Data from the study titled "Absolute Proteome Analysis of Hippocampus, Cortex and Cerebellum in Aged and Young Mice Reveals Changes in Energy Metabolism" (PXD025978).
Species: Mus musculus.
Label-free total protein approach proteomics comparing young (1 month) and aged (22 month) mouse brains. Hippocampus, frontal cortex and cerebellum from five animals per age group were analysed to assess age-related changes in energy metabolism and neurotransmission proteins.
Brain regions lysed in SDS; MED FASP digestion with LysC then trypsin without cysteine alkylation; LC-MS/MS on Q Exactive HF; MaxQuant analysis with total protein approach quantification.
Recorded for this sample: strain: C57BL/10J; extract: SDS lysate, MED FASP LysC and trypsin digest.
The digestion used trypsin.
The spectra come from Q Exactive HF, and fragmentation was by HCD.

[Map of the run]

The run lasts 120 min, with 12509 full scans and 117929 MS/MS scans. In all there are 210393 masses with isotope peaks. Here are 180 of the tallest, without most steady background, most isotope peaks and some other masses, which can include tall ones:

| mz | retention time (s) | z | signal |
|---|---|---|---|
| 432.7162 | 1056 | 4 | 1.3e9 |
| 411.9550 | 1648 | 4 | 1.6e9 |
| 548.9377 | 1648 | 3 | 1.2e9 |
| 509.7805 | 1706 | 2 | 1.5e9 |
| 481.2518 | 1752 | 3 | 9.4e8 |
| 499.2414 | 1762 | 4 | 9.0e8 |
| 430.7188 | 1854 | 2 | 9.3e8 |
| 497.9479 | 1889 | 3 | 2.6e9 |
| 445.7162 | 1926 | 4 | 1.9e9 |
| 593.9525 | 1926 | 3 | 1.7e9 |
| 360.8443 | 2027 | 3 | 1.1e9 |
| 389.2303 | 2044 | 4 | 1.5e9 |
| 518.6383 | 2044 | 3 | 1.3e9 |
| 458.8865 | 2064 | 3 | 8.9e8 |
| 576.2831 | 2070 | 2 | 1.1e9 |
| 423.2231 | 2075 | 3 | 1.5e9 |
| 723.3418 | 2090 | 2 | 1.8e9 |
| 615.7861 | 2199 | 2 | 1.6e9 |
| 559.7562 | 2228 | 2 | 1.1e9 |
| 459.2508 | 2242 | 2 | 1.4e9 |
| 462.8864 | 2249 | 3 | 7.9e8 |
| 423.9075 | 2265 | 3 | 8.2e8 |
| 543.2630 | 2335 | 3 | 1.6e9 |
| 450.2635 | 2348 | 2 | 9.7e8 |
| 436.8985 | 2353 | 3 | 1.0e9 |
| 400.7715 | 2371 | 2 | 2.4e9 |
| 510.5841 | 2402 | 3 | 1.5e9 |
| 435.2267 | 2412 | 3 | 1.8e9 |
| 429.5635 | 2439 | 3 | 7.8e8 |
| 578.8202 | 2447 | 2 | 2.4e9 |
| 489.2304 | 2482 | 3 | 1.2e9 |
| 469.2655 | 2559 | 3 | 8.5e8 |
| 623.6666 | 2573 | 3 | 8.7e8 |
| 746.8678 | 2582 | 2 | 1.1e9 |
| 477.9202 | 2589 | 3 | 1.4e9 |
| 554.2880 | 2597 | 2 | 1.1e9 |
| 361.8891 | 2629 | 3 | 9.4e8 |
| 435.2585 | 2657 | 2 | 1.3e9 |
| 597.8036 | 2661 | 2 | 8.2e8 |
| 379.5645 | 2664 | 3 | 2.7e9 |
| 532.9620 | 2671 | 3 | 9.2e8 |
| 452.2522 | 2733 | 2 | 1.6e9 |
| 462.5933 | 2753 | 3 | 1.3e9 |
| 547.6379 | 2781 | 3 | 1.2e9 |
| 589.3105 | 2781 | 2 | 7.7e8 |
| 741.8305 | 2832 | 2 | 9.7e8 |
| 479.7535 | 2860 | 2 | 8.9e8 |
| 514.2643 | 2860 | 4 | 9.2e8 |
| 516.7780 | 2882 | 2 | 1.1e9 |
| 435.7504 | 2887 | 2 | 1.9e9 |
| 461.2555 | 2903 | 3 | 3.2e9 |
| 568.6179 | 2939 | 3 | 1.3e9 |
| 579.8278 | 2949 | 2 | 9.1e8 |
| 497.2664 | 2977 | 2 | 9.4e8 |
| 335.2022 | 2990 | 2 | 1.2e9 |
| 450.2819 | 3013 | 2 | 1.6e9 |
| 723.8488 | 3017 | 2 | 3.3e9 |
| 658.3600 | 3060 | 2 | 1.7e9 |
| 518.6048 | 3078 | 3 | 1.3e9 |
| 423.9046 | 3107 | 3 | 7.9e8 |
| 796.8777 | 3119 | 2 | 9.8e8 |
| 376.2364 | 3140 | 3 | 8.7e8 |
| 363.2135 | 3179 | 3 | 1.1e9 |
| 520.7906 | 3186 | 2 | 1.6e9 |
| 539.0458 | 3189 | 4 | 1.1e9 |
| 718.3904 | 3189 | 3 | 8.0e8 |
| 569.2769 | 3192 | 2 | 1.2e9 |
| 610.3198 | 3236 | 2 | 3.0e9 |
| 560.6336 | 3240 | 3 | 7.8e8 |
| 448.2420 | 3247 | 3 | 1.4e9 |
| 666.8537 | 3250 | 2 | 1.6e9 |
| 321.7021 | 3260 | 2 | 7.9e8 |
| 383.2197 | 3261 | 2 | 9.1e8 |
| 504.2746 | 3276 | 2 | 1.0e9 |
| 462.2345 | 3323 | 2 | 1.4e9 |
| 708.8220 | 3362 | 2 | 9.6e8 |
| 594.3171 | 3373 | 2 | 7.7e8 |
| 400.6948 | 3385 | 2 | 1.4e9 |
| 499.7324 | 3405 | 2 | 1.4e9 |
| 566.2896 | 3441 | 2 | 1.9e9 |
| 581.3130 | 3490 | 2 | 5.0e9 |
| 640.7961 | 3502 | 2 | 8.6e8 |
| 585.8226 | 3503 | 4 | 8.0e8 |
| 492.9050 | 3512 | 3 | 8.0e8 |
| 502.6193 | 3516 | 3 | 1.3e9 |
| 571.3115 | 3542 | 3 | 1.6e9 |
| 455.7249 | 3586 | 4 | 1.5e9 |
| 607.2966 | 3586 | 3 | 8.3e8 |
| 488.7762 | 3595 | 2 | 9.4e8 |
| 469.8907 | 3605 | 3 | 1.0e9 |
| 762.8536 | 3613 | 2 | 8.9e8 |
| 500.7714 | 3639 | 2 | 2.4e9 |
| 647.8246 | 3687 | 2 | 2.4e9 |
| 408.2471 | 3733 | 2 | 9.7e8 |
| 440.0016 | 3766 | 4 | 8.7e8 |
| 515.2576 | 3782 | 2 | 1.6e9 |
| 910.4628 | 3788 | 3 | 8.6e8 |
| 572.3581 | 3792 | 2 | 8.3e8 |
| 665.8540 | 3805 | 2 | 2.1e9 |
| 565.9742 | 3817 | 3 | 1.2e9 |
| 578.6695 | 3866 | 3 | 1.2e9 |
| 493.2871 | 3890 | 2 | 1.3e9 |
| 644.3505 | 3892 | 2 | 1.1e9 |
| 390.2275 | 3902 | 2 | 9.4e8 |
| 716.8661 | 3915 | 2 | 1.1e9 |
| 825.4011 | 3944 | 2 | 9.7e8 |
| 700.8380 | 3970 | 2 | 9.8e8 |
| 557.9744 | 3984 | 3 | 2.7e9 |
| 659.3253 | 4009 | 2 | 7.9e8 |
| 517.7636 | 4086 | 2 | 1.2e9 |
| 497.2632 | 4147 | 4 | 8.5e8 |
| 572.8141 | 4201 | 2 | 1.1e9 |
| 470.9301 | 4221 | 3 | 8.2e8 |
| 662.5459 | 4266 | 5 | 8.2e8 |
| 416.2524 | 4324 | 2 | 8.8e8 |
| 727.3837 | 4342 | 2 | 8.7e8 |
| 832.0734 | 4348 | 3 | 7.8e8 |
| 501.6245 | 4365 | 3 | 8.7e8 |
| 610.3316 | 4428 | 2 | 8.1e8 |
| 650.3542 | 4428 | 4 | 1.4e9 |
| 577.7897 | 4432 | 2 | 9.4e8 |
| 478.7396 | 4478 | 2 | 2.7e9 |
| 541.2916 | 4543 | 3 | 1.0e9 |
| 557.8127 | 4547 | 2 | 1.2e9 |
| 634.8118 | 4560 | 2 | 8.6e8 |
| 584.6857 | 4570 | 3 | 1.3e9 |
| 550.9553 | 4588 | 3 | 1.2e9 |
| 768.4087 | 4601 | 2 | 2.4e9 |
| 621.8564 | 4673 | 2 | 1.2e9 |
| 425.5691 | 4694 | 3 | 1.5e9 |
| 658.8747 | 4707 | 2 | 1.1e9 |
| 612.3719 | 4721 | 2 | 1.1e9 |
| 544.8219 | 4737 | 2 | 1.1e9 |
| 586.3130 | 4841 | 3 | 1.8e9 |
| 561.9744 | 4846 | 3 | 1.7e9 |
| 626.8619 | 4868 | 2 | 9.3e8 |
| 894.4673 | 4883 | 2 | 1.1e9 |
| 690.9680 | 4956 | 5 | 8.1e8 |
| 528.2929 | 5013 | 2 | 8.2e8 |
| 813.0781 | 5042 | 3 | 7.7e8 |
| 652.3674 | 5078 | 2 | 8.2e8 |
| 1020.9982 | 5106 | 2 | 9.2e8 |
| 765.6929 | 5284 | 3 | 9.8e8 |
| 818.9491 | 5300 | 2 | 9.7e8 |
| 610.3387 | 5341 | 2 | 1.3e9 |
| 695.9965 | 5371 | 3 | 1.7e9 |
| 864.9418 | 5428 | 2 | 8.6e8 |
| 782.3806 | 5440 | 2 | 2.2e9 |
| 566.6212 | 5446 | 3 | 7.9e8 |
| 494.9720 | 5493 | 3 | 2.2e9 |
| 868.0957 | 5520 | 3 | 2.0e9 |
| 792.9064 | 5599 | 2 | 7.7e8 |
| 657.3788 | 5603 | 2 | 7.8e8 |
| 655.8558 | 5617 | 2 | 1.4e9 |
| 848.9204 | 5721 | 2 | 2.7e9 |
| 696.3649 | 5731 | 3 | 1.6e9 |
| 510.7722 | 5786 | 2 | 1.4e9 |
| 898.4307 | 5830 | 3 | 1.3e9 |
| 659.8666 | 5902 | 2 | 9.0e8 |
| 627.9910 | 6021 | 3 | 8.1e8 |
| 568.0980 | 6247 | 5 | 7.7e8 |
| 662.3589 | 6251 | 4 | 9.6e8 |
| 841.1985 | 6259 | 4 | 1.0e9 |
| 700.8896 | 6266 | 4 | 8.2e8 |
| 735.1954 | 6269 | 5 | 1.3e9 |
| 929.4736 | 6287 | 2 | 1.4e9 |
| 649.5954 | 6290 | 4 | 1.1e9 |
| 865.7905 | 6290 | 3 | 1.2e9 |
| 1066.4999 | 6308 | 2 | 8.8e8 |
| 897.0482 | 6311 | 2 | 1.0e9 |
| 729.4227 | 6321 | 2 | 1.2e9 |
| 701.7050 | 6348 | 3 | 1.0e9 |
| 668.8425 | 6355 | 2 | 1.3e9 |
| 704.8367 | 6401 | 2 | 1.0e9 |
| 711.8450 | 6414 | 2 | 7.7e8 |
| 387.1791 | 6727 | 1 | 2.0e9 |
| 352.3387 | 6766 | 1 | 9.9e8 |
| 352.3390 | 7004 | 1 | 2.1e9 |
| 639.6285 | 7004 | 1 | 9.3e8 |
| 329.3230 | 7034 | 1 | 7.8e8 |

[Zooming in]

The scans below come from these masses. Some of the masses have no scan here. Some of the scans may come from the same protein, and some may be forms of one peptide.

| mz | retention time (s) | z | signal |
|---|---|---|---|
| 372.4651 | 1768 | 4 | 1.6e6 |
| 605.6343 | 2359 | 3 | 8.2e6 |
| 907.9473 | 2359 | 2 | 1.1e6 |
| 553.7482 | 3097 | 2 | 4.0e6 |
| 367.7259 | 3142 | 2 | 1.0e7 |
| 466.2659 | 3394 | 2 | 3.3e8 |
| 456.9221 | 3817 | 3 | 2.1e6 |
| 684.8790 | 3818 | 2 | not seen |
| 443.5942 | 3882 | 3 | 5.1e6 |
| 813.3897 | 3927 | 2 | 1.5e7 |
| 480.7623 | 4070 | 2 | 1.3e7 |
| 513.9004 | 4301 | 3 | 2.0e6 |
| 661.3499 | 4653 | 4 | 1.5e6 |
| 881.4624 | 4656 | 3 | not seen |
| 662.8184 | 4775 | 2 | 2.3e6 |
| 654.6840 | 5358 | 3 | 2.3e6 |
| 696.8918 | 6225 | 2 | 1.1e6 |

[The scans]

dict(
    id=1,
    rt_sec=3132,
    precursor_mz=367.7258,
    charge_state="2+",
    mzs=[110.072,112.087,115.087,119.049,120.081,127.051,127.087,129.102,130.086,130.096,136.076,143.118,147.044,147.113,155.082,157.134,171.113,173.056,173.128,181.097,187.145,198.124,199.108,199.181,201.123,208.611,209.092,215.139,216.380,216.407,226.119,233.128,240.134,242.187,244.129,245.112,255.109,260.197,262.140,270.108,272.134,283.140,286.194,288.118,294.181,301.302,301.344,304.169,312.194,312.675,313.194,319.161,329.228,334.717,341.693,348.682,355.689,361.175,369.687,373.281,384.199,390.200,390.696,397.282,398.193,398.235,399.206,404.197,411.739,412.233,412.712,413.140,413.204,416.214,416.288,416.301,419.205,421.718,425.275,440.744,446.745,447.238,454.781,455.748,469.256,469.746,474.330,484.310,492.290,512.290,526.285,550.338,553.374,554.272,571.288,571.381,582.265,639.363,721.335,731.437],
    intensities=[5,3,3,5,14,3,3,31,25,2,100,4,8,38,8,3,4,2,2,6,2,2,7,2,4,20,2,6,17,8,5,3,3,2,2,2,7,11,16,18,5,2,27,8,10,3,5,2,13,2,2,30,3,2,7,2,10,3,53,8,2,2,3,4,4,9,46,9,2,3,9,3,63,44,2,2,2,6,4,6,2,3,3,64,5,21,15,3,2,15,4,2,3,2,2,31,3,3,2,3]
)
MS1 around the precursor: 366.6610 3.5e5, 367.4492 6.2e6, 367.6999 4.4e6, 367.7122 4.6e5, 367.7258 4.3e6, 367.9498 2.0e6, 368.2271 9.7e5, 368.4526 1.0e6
Interpretation: no confident match

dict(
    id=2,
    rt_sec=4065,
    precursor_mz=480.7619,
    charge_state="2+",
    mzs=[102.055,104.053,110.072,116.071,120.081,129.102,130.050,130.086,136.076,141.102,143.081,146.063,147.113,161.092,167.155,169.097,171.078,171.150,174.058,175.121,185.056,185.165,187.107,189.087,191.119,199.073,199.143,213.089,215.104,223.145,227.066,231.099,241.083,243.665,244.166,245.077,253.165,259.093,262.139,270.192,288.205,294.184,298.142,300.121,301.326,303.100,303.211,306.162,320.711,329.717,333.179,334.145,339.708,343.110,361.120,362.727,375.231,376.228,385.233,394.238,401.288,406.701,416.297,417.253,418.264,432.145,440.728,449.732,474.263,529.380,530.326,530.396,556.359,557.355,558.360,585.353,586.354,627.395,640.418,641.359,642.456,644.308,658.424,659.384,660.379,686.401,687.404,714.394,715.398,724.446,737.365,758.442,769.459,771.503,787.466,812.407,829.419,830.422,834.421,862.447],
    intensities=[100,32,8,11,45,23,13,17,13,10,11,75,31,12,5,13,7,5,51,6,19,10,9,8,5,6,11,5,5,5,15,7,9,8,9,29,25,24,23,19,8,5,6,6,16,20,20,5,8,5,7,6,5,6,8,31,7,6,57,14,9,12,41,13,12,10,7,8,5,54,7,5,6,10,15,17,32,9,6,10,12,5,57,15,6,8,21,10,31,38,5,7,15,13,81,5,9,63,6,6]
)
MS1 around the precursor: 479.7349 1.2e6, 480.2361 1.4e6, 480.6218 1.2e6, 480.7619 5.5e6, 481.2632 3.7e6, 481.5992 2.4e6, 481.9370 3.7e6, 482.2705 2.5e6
Interpretation: [Acetyl]-MEEILRK
How sure: secure, 99%
Identified fragments: 102.06 -> E immonium, 787.47 -> y6, 146.06 -> a1, 385.23 -> y6-H2O^2+, 658.42 -> y5, 529.38 -> y4, 174.06 -> b1, 416.30 -> y3, 104.05 -> M immonium, 147.11 -> y1, 129.10 -> y1-H2O, 303.10 -> b2, 303.21 -> y2, 130.09 -> y1-NH3, 769.46 -> y6-H2O, 394.24 -> y6^2+, 432.15 -> b3, 320.71 -> y5-H2O^2+, 640.42 -> y5-H2O, 329.72 -> y5^2+

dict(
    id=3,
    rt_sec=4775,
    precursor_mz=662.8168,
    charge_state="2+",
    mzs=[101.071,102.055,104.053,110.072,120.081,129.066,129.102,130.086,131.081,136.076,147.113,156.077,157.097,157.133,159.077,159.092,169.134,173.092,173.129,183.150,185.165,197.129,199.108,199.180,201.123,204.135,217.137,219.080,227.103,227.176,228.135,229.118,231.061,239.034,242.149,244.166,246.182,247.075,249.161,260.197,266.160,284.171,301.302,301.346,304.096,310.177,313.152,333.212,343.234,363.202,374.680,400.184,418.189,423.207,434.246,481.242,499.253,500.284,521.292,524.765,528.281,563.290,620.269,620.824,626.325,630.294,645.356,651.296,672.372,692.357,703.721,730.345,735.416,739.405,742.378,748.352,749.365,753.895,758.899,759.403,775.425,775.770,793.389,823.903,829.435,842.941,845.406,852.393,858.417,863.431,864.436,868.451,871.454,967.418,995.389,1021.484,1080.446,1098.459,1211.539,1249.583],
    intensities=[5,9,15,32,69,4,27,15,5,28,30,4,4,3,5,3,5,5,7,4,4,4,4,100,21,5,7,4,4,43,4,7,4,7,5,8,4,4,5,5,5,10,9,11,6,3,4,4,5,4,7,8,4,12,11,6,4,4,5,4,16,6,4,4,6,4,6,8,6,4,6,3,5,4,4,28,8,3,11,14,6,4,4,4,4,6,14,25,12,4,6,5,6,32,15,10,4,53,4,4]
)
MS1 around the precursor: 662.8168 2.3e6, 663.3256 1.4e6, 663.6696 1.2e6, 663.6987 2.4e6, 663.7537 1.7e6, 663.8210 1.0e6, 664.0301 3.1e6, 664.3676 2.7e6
Interpretation: LIMDGMTEACIK
How sure: secure, 99%
Identified fragments: 199.18 -> a2, 1098.46 -> y10, 227.18 -> b2, 967.42 -> y9, 147.11 -> y1, 129.10 -> y1-H2O, 852.39 -> y8, 104.05 -> M immonium, 130.09 -> y1-NH3, 434.25 -> y4, 102.06 -> E immonium, 563.29 -> y5, 304.10 -> MDG internal, 260.20 -> y2, 1080.45 -> y10-H2O, 363.20 -> y3, 1211.54 -> y11, 418.19 -> y8-NH3^2+
Further peaks fit a co-eluting peptide: DLINRMDYVEINIDHK [z=3] - 229.12 -> b2, 284.17 -> y2, 626.33 -> y5, 739.41 -> y6, 858.42 -> b7, 868.45 -> y7, 1249.58 -> b10

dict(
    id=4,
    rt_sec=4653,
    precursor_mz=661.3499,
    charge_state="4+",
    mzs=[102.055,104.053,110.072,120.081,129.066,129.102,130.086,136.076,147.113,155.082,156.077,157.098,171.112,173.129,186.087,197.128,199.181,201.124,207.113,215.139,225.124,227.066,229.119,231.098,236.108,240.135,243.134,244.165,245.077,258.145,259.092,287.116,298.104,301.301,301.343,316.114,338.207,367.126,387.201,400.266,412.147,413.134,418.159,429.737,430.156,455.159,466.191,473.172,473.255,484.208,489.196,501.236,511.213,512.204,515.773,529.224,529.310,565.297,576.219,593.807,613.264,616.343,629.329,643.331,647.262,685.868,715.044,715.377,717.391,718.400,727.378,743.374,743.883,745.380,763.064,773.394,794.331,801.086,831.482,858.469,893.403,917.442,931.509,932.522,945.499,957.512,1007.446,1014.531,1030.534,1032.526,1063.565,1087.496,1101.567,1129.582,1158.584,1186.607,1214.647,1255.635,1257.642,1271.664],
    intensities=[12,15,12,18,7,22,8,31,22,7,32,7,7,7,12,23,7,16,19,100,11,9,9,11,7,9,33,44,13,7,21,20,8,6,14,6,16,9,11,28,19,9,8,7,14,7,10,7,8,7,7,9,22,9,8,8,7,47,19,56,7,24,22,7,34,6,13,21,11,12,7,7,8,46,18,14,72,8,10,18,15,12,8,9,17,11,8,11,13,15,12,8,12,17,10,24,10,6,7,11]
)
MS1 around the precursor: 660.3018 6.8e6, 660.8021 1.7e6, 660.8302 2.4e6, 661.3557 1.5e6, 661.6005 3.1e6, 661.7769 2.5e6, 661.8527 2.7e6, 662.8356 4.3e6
Interpretation: EILGSPQRLYDLAGPSSIESEPRK
How sure: secure, 99%
Identified fragments: 215.14 -> a2, 593.81 -> y11^2+, 565.30 -> y10^2+, 745.38 -> y6, 243.13 -> b2, 136.08 -> Y immonium, 400.27 -> y3, 616.34 -> y5, 1186.61 -> y11, 629.33 -> y12^2+, 147.11 -> y1, 129.10 -> y1-H2O, 715.38 -> y19^3+ M+1, 763.06 -> y21^3+, 858.47 -> y7, 945.50 -> y8, 1129.58 -> y10, 338.21 -> b3-H2O, 201.12 -> SI internal, 1032.53 -> y9, 773.39 -> PQRLYD internal, 715.04 -> y19^3+, 102.06 -> a1, 1014.53 -> y9-H2O, 225.12 -> b2-H2O, 229.12 -> DL internal, 240.14 -> LGS-H2O internal, 473.26 -> y8^2+, 130.09 -> y1-NH3, 129.07 -> AG internal, 258.15 -> LGS internal, 429.74 -> y7^2+, 727.38 -> y6-H2O, 173.13 -> SI-CO internal, 1257.64 -> y12, 155.08 -> GP internal, 529.31 -> y4, 743.37 -> y14^2+, 171.11 -> LG internal, 685.87 -> y13^2+, 1255.64 -> b11-NH3

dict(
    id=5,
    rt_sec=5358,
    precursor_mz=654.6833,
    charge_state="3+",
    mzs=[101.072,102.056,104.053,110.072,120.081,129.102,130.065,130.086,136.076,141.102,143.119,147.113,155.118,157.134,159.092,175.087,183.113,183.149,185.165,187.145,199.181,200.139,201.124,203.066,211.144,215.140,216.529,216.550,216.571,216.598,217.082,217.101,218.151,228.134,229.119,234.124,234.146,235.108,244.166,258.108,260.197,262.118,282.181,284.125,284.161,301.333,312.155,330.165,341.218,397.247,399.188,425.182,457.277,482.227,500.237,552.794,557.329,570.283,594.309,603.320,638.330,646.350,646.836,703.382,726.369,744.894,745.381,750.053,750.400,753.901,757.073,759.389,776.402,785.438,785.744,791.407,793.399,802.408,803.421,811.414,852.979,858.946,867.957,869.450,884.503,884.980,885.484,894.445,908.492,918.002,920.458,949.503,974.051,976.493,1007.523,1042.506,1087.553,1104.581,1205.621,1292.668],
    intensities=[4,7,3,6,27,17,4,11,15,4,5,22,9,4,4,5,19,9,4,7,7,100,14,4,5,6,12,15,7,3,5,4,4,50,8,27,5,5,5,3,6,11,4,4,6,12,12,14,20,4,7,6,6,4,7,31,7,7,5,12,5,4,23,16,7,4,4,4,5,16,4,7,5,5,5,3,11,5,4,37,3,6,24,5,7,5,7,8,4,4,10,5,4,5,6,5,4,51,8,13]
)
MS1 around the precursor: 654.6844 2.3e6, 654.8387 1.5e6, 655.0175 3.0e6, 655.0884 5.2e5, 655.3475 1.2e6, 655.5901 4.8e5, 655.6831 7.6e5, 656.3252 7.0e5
Interpretation: NLIDTLSTPLTGRMAGSSK
How sure: secure, 99%
Identified fragments: 200.14 -> a2, 1104.58 -> y11, 228.13 -> b2, 811.41 -> y16^2+, 552.79 -> y11^2+, 867.96 -> y17^2+, 646.84 -> y13^2+, 147.11 -> y1, 341.22 -> b3, 183.11 -> LS-H2O internal, 129.10 -> y1-H2O, 753.90 -> y15^2+, 703.38 -> y14^2+, 201.12 -> LS internal, 330.17 -> IDT internal, 1292.67 -> y13, 603.32 -> y12^2+, 312.16 -> IDT-H2O internal, 130.09 -> y1-NH3, 793.40 -> y8, 183.15 -> PL-CO internal, 1205.62 -> y12, 894.45 -> y9, 229.12 -> ID internal, 187.15 -> TL-CO internal, 215.14 -> TL internal, 1007.52 -> y10, 858.95 -> y17-H2O^2+, 234.15 -> y2, 217.08 -> DT internal, 211.14 -> PL internal, 802.41 -> y16-H2O^2+, 638.33 -> y13-NH3^2+, 594.31 -> y12-H2O^2+, 744.89 -> y15-H2O^2+, 1087.55 -> y11-NH3, 745.38 -> y15-NH3^2+, 104.05 -> M immonium

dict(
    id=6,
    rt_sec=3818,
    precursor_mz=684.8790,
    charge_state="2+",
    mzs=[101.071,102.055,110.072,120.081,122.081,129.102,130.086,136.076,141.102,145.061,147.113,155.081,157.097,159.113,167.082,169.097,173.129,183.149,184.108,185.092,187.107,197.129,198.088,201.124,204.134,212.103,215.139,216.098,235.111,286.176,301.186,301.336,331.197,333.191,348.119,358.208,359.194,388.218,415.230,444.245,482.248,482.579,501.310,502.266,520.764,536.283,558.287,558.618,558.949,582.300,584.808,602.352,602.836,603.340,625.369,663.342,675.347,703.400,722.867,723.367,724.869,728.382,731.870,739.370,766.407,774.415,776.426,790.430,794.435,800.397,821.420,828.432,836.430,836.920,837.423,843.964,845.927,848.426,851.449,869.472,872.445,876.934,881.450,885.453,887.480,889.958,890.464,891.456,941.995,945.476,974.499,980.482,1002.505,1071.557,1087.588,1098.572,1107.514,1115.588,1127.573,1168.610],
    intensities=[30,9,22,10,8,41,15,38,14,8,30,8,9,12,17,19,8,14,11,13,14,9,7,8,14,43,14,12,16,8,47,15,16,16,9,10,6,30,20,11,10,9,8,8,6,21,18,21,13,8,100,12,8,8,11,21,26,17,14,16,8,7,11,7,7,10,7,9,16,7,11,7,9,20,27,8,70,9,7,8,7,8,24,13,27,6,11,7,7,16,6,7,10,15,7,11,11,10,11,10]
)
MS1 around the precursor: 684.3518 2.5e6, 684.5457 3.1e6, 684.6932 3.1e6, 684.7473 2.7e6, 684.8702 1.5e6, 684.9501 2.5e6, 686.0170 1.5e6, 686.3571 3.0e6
Interpretation: KIEEMLPLGPNK
How sure: probable, 90%
Identified fragments: 129.10 -> y1-H2O, 147.11 -> y1, 415.23 -> y4, 130.09 -> y1-NH3, 625.37 -> y6, 1127.57 -> y10, 358.21 -> y3, 102.06 -> E immonium
Further peaks fit a co-eluting peptide: ELEDLVRREHANIDAQSGSQAPNPSTTISPGK [z=5] - 204.13 -> y2, 301.19 -> y3, 388.22 -> y4, 602.35 -> y6, 703.40 -> y7, 790.43 -> y8, 887.48 -> y9, 1098.57 -> y11

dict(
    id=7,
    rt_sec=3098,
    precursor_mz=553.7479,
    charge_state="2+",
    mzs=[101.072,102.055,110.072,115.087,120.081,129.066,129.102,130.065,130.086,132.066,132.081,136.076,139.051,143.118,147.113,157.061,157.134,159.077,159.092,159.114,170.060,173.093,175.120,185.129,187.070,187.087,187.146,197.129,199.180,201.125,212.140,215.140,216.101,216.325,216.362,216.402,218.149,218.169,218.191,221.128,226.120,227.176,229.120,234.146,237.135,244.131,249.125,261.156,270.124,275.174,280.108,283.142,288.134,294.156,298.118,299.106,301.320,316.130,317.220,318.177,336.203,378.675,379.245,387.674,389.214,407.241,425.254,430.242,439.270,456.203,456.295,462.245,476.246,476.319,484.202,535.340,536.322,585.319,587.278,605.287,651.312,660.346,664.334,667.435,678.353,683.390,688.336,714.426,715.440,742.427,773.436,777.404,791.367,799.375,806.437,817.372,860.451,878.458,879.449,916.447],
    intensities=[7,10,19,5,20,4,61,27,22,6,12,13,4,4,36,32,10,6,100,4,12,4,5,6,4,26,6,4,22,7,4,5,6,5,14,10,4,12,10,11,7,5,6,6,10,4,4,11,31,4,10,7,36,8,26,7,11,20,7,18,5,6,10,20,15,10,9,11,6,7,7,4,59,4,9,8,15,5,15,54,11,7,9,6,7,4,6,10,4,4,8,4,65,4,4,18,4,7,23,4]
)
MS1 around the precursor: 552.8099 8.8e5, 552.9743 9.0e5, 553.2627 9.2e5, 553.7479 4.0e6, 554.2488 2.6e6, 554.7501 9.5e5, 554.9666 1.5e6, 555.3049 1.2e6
Interpretation: EWWESAGNK
How sure: secure, 99%
Identified fragments: 159.09 -> W immonium, 791.37 -> y7, 129.10 -> y1-H2O, 476.25 -> y5, 605.29 -> y6, 288.13 -> a2, 147.11 -> y1, 298.12 -> b2-H2O, 130.09 -> y1-NH3, 316.13 -> b2, 387.67 -> y7-NH3^2+, 318.18 -> y3, 587.28 -> y6-H2O, 389.21 -> y4, 261.16 -> y2, 102.06 -> a1, 484.20 -> b3-H2O, 244.13 -> y2-NH3

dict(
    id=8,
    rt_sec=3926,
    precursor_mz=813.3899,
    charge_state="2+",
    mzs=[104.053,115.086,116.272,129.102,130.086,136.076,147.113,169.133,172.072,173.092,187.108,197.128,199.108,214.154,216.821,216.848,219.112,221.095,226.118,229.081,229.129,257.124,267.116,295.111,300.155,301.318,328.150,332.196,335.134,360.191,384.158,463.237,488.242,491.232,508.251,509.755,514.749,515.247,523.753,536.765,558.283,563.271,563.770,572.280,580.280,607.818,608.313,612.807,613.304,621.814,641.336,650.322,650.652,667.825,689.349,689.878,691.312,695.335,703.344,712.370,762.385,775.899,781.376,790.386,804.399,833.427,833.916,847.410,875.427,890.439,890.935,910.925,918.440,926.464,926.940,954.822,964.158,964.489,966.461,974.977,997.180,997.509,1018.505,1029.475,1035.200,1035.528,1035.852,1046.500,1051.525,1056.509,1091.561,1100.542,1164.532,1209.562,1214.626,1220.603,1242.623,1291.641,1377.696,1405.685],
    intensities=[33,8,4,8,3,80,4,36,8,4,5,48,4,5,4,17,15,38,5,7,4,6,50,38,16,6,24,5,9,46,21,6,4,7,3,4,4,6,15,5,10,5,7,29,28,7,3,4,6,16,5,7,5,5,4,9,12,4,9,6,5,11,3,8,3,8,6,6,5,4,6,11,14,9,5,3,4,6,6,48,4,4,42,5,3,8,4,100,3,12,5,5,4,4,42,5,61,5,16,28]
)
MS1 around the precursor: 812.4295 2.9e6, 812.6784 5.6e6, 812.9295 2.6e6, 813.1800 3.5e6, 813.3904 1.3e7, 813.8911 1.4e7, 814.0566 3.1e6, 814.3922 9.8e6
Interpretation: unknown

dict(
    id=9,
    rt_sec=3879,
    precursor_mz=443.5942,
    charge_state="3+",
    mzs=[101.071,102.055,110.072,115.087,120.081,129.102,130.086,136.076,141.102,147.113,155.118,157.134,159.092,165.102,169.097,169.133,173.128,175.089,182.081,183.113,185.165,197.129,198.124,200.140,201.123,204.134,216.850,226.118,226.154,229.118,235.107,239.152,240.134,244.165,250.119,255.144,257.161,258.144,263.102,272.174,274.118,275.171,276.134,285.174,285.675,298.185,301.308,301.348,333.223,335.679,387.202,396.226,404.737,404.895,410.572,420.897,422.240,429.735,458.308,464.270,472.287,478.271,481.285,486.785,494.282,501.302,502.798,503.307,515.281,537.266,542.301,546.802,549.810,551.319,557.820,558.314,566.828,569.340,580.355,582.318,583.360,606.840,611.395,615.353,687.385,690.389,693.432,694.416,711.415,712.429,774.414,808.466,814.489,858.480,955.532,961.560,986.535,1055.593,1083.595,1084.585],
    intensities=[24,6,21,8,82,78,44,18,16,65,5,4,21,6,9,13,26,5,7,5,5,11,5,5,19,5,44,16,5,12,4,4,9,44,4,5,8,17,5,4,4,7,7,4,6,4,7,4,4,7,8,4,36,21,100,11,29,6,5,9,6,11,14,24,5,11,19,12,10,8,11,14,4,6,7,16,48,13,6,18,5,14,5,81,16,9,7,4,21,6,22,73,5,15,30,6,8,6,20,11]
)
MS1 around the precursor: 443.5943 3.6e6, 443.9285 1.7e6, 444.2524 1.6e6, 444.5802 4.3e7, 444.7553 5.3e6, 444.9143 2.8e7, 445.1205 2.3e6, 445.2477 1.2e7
Interpretation: VPQVRVLDFQK
How sure: secure, 99%
Identified fragments: 410.57 -> y10^3+, 120.08 -> F immonium, 615.35 -> y10^2+, 129.10 -> y1-H2O, 147.11 -> y1, 566.83 -> y9^2+, 130.09 -> y1-NH3, 422.24 -> y3, 101.07 -> Q immonium, 502.80 -> y8^2+, 258.14 -> y2-NH3, 558.31 -> y9-NH3^2+, 606.84 -> y10-NH3^2+, 481.29 -> PQVR internal, 169.13 -> a2, 197.13 -> b2, 257.16 -> y2-H2O, 537.27 -> y4, 557.82 -> y9-H2O^2+, 275.17 -> y2, 580.36 -> b5, 494.28 -> y8-NH3^2+

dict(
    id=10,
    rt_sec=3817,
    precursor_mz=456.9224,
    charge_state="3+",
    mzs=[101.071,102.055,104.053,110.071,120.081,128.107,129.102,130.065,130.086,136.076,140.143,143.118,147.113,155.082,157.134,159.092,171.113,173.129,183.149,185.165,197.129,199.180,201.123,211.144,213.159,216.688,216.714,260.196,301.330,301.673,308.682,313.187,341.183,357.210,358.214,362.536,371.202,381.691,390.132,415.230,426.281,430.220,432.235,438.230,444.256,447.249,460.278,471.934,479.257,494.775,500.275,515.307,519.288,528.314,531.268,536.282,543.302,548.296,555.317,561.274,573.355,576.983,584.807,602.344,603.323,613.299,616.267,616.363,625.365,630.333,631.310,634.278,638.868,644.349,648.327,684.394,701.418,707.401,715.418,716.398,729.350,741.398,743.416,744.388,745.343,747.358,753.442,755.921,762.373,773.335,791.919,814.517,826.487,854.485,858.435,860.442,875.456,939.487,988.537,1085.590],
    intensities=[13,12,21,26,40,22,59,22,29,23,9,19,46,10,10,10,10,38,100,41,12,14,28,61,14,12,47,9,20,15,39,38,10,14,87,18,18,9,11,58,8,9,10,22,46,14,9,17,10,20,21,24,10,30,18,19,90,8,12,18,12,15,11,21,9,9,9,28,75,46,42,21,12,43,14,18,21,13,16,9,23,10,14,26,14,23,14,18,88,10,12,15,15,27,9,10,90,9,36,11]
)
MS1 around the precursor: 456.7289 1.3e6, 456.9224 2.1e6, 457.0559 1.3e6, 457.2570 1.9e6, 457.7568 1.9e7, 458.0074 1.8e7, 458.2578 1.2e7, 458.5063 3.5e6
Same neutral mass as scan 6, at another charge and at about the same time. Shared peaks include that scan's y1, y4 and y6.
Interpretation: KIEEMLPLGPNK
How sure: secure, 99%
Identified fragments: 625.37 -> y6, 129.10 -> y1-H2O, 415.23 -> y4, 147.11 -> y1, 631.31 -> b5, 313.19 -> y6^2+, 528.31 -> y5, 130.09 -> y1-NH3, 744.39 -> b6, 500.28 -> b4, 104.05 -> M immonium, 102.06 -> E immonium, 390.13 -> EEM internal, 341.18 -> y3-NH3, 479.26 -> PLGPN internal, 716.40 -> a6, 613.30 -> b5-H2O, 603.32 -> b11-NH3^2+
Further peaks fit a co-eluting peptide: VTSRWIPLINERTDK [z=4] - 201.12 -> b2, 444.26 -> b4, 519.29 -> y4, 630.33 -> b5, 648.33 -> y5, 743.42 -> b6, 762.37 -> y6, 875.46 -> y7, 988.54 -> y8, 1085.59 -> y9

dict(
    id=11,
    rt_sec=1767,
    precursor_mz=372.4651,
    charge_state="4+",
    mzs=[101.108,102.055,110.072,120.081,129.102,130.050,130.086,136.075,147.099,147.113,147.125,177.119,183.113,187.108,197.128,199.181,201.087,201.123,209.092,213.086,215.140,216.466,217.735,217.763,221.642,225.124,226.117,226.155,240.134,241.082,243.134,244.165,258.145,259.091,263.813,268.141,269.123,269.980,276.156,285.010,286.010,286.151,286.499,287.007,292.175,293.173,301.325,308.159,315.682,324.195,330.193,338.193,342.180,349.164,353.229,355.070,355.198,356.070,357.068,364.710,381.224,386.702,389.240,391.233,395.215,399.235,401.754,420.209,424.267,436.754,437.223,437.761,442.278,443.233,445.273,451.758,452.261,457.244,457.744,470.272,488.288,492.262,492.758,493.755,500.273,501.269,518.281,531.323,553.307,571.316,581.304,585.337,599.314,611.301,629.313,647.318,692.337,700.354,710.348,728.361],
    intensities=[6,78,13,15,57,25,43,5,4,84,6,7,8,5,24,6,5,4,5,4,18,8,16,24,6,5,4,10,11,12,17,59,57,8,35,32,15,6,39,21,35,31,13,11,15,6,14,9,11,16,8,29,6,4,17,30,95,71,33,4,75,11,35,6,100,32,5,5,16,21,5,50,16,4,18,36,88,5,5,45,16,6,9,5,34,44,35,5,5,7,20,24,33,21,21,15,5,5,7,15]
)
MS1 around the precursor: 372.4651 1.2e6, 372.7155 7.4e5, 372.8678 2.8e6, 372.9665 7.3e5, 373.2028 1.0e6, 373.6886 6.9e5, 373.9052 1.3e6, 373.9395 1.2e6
Interpretation: RRQPHNLPPFPK
How sure: secure, 99%
Identified fragments: 395.22 -> b6^2+, 147.11 -> y1, 244.17 -> y2, 129.10 -> y1-H2O, 130.09 -> y1-NH3, 451.76 -> b7^2+, 263.81 -> b6^3+, 338.19 -> b5^2+, 585.34 -> y5, 488.29 -> y4, 120.08 -> F immonium, 110.07 -> H immonium, 386.70 -> b6-NH3^2+, 226.16 -> y2-H2O, 391.23 -> y3, 293.17 -> y5^2+, 342.18 -> PPF internal, 101.11 -> K immonium, 349.16 -> PHN internal
Further peaks fit a co-eluting peptide: ERLAEEIEK [z=3] - 276.16 -> y2, 286.15 -> b2, 389.24 -> y3, 399.24 -> b3, 470.27 -> b4, 518.28 -> y4, 599.31 -> b5, 728.36 -> b6

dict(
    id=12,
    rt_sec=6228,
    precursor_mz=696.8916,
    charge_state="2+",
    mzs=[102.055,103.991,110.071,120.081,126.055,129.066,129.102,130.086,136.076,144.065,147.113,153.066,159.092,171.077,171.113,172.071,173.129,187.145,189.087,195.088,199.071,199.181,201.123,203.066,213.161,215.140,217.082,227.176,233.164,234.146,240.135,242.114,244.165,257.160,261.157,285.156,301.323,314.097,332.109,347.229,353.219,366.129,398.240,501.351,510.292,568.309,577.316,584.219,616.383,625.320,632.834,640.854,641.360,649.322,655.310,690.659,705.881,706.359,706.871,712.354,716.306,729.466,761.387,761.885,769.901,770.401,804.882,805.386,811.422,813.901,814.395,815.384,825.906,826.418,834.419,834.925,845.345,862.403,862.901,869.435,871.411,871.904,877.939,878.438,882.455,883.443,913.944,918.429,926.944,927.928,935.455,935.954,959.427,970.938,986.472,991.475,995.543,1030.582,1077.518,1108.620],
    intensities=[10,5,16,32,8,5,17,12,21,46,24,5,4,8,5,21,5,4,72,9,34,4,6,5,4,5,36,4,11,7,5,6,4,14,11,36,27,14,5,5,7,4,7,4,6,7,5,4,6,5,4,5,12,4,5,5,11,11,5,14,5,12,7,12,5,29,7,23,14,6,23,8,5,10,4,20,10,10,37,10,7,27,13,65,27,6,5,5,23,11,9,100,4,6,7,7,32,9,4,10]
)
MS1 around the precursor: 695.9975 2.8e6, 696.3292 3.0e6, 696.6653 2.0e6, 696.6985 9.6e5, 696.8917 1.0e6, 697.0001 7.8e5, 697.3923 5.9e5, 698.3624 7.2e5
Interpretation: GNIILAVSDYISK
How sure: secure, 99%
Identified fragments: 285.16 -> b3, 995.54 -> y9, 882.46 -> y8, 147.11 -> y1, 136.08 -> Y immonium, 172.07 -> b2, 129.10 -> y1-H2O, 811.42 -> y7, 712.35 -> y6, 257.16 -> a3, 130.09 -> y1-NH3, 1108.62 -> y10, 398.24 -> b4, 234.15 -> y2, 510.29 -> y4, 347.23 -> y3, 625.32 -> y5

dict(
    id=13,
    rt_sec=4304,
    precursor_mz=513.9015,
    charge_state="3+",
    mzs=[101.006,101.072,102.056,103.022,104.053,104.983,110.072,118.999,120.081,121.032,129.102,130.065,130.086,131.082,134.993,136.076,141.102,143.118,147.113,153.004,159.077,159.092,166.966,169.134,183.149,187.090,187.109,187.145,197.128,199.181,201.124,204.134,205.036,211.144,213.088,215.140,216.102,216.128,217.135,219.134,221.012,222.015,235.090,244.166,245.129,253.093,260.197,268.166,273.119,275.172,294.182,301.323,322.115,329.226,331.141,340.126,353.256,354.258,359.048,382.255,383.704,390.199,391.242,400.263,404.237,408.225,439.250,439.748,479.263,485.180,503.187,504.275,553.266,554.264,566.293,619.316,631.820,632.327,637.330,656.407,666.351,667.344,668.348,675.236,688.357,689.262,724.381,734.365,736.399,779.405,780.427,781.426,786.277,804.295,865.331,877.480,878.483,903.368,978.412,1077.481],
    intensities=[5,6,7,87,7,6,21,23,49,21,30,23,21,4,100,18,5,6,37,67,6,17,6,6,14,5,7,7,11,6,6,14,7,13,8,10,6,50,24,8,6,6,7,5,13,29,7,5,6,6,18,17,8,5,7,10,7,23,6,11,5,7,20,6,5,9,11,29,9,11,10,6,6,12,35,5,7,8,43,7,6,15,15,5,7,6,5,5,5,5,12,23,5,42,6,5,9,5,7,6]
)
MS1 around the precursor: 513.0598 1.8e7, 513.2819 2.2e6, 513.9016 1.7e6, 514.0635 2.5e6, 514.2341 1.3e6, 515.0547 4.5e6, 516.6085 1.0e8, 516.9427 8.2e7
Interpretation: DHSYWDVASANFK
How sure: secure, 99%
Identified fragments: 120.08 -> F immonium, 637.33 -> y6, 804.30 -> b6, 147.11 -> y1, 566.29 -> y5, 129.10 -> y1-H2O, 253.09 -> b2, 130.09 -> y1-NH3, 110.07 -> H immonium, 294.18 -> y2, 136.08 -> Y immonium, 159.09 -> W immonium, 485.18 -> b4-H2O, 503.19 -> b4, 340.13 -> b3, 479.26 -> y4, 408.23 -> y3, 322.12 -> b3-H2O, 689.26 -> b5, 273.12 -> SAN internal, 903.37 -> b7, 786.28 -> b6-H2O, 619.32 -> y6-H2O, 736.40 -> y7

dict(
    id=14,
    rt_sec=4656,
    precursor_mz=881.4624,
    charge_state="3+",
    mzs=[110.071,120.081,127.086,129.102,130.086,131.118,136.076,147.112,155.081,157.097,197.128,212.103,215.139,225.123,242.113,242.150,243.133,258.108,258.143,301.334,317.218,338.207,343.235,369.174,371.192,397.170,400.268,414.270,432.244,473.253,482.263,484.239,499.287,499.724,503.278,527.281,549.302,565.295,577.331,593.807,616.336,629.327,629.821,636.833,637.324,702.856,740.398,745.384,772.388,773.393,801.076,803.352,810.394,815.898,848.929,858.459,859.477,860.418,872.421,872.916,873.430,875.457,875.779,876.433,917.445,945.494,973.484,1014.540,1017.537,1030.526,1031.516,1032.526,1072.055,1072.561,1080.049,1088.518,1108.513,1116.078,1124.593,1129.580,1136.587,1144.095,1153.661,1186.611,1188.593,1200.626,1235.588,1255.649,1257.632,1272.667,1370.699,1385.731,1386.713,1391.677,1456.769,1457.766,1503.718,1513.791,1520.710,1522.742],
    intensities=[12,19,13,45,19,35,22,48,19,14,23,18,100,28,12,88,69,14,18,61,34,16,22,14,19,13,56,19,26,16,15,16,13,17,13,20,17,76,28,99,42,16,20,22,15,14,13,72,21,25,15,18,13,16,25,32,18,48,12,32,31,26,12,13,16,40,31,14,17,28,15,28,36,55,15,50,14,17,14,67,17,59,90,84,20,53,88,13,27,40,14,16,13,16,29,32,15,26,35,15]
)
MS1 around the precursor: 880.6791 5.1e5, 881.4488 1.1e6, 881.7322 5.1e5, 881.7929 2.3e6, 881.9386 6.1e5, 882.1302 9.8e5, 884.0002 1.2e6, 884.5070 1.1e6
Same neutral mass as scan 4, in a different charge state and at about the same time. Shared peaks include scan 4's y8^2+, y9, y10, y10^2+, y11, y11^2+, y12 and y12^2+.
Interpretation: EILGSPQRLYDLAGPSSIESEPRK
How sure: secure, 99%
Identified fragments: 215.14 -> a2, 593.81 -> y11^2+, 242.15 -> LAG internal, 1186.61 -> y11, 565.30 -> y10^2+, 745.38 -> y6, 243.13 -> b2, 1129.58 -> y10, 1144.10 -> y21^2+, 400.27 -> y3, 1072.56 -> y19^2+ M+1, 1200.63 -> y22^2+, 147.11 -> y1, 129.10 -> y1-H2O, 616.34 -> y5, 945.49 -> y8, 1272.67 -> b11, 1072.06 -> y19^2+, 1457.77 -> b13 M+1, 858.46 -> y7, 1456.77 -> b13, 225.12 -> b2-H2O, 1032.53 -> y9, 1257.63 -> y12, 432.24 -> b8-H2O^2+, 875.46 -> precursor-H2O^3+, 1513.79 -> b14, 773.39 -> PQRLYD internal, 636.83 -> b11^2+, 136.08 -> Y immonium, 155.08 -> GP internal, 130.09 -> y1-NH3, 258.14 -> LGS internal, 815.90 -> y15-H2O^2+, 338.21 -> b3-H2O, 629.33 -> y12^2+, 1385.73 -> b12, 473.25 -> y8^2+, 482.26 -> b5-H2O, 1014.54 -> y9-H2O, 127.09 -> GP-CO internal, 1255.65 -> b11-NH3, 875.78 -> precursor-NH3^3+, 242.11 -> GSP internal

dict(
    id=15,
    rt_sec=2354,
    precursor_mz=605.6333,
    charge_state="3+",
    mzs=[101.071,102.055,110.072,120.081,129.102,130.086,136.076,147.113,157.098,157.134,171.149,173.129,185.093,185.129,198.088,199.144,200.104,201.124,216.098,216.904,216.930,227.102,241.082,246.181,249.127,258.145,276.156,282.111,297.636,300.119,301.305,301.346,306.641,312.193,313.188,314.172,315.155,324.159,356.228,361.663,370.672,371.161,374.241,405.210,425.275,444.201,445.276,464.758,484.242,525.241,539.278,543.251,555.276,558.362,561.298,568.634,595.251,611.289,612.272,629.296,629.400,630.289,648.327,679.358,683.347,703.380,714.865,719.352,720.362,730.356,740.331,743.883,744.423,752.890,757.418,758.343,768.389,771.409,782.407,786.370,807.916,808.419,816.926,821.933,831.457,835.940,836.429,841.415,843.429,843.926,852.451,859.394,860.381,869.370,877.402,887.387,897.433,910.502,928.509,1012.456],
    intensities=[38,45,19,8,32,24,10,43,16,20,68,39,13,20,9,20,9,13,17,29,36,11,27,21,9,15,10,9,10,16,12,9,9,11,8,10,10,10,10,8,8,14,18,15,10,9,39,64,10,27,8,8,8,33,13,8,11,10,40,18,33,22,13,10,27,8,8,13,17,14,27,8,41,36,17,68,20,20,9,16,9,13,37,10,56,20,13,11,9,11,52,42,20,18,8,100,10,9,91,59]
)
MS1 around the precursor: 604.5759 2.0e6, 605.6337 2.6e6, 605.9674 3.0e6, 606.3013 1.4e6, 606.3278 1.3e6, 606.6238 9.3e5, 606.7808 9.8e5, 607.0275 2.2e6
Interpretation: EERQSQEPSDALAQVK
How sure: secure, 99%
Identified fragments: 887.39 -> b7, 928.51 -> y9, 758.34 -> b6, 464.76 -> y9^2+, 831.46 -> y8, 102.06 -> a1, 147.11 -> y1, 859.39 -> a7, 744.42 -> y7, 612.27 -> b5-H2O, 445.28 -> y4, 101.07 -> Q immonium, 629.40 -> y6, 558.36 -> y5, 129.10 -> y1-H2O, 241.08 -> b2-H2O, 525.24 -> b4-H2O, 740.33 -> b6-H2O, 130.09 -> y1-NH3, 630.29 -> b5, 246.18 -> y2, 157.13 -> AL-CO internal, 185.13 -> AL internal, 869.37 -> b7-H2O, 374.24 -> y3, 216.10 -> QS internal, 157.10 -> PS-CO internal, 300.12 -> PSD internal, 371.16 -> b6-NH3^2+, 185.09 -> PS internal, 227.10 -> EP internal, 843.93 -> y15^2+ M+1, 356.23 -> y3-H2O, 484.24 -> PSDAL internal, 444.20 -> b7^2+, 198.09 -> QS-H2O internal, 910.50 -> y9-H2O, 306.64 -> b5-H2O^2+, 843.43 -> y15^2+, 200.10 -> AQ internal, 282.11 -> PSD-H2O internal, 555.28 -> PSDALA internal, 543.25 -> b4, 370.67 -> b6-H2O^2+, 313.19 -> LAQ internal
Further peaks fit a co-eluting peptide: VVDEYSLNSGK [z=2] - 199.14 -> b2, 314.17 -> b3, 405.21 -> y4, 768.39 -> y7, 897.43 -> y8, 1012.46 -> y9

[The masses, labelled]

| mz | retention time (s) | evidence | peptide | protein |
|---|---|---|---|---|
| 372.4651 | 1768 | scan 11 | RRQPHNLPPFPK | Arfgef3 |
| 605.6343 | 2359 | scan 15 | EERQSQEPSDALAQVK | Arfgef3 |
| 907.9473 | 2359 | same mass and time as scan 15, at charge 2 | EERQSQEPSDALAQVK | Arfgef3 |
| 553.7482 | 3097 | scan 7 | EWWESAGNK | Arfgef3 |
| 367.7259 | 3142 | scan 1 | unknown | - |
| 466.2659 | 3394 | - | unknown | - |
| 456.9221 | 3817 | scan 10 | KIEEMLPLGPNK | Fam120b |
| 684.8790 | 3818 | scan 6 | KIEEMLPLGPNK | Fam120b |
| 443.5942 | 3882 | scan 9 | VPQVRVLDFQK | Snrpa1 |
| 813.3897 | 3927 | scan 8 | unknown | - |
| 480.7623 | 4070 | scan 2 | [Acetyl]-MEEILRK | Arfgef3 |
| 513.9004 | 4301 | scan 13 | DHSYWDVASANFK | Arfgef3 |
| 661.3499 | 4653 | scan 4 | EILGSPQRLYDLAGPSSIESEPRK | Arfgef3 |
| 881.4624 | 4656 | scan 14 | EILGSPQRLYDLAGPSSIESEPRK | Arfgef3 |
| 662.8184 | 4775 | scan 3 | LIMDGMTEACIK | Arfgef3 |
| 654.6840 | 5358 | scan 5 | NLIDTLSTPLTGRMAGSSK | Arfgef3 |
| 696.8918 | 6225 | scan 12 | GNIILAVSDYISK | Fam120b |

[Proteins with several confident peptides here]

- Scans 2, 3, 4, 5, 7, 11, 13, 14 and 15: 8 peptides of Brefeldin A-inhibited guanine nucleotide-exchange protein 3 (Arfgef3, Q3UGY8). These scans cover residues 1-7, 368-391, 406-417, 867-885, 948-963, 1513-1525, 1997-2005 and 2025-2036 of its 2170 residues.
- Scans 6, 10 and 12: 2 peptides of Constitutive coactivator of peroxisome proliferator-activated receptor gamma (Fam120b, Q6RI63). These scans cover residues 261-273 and 283-294 of its 786 residues.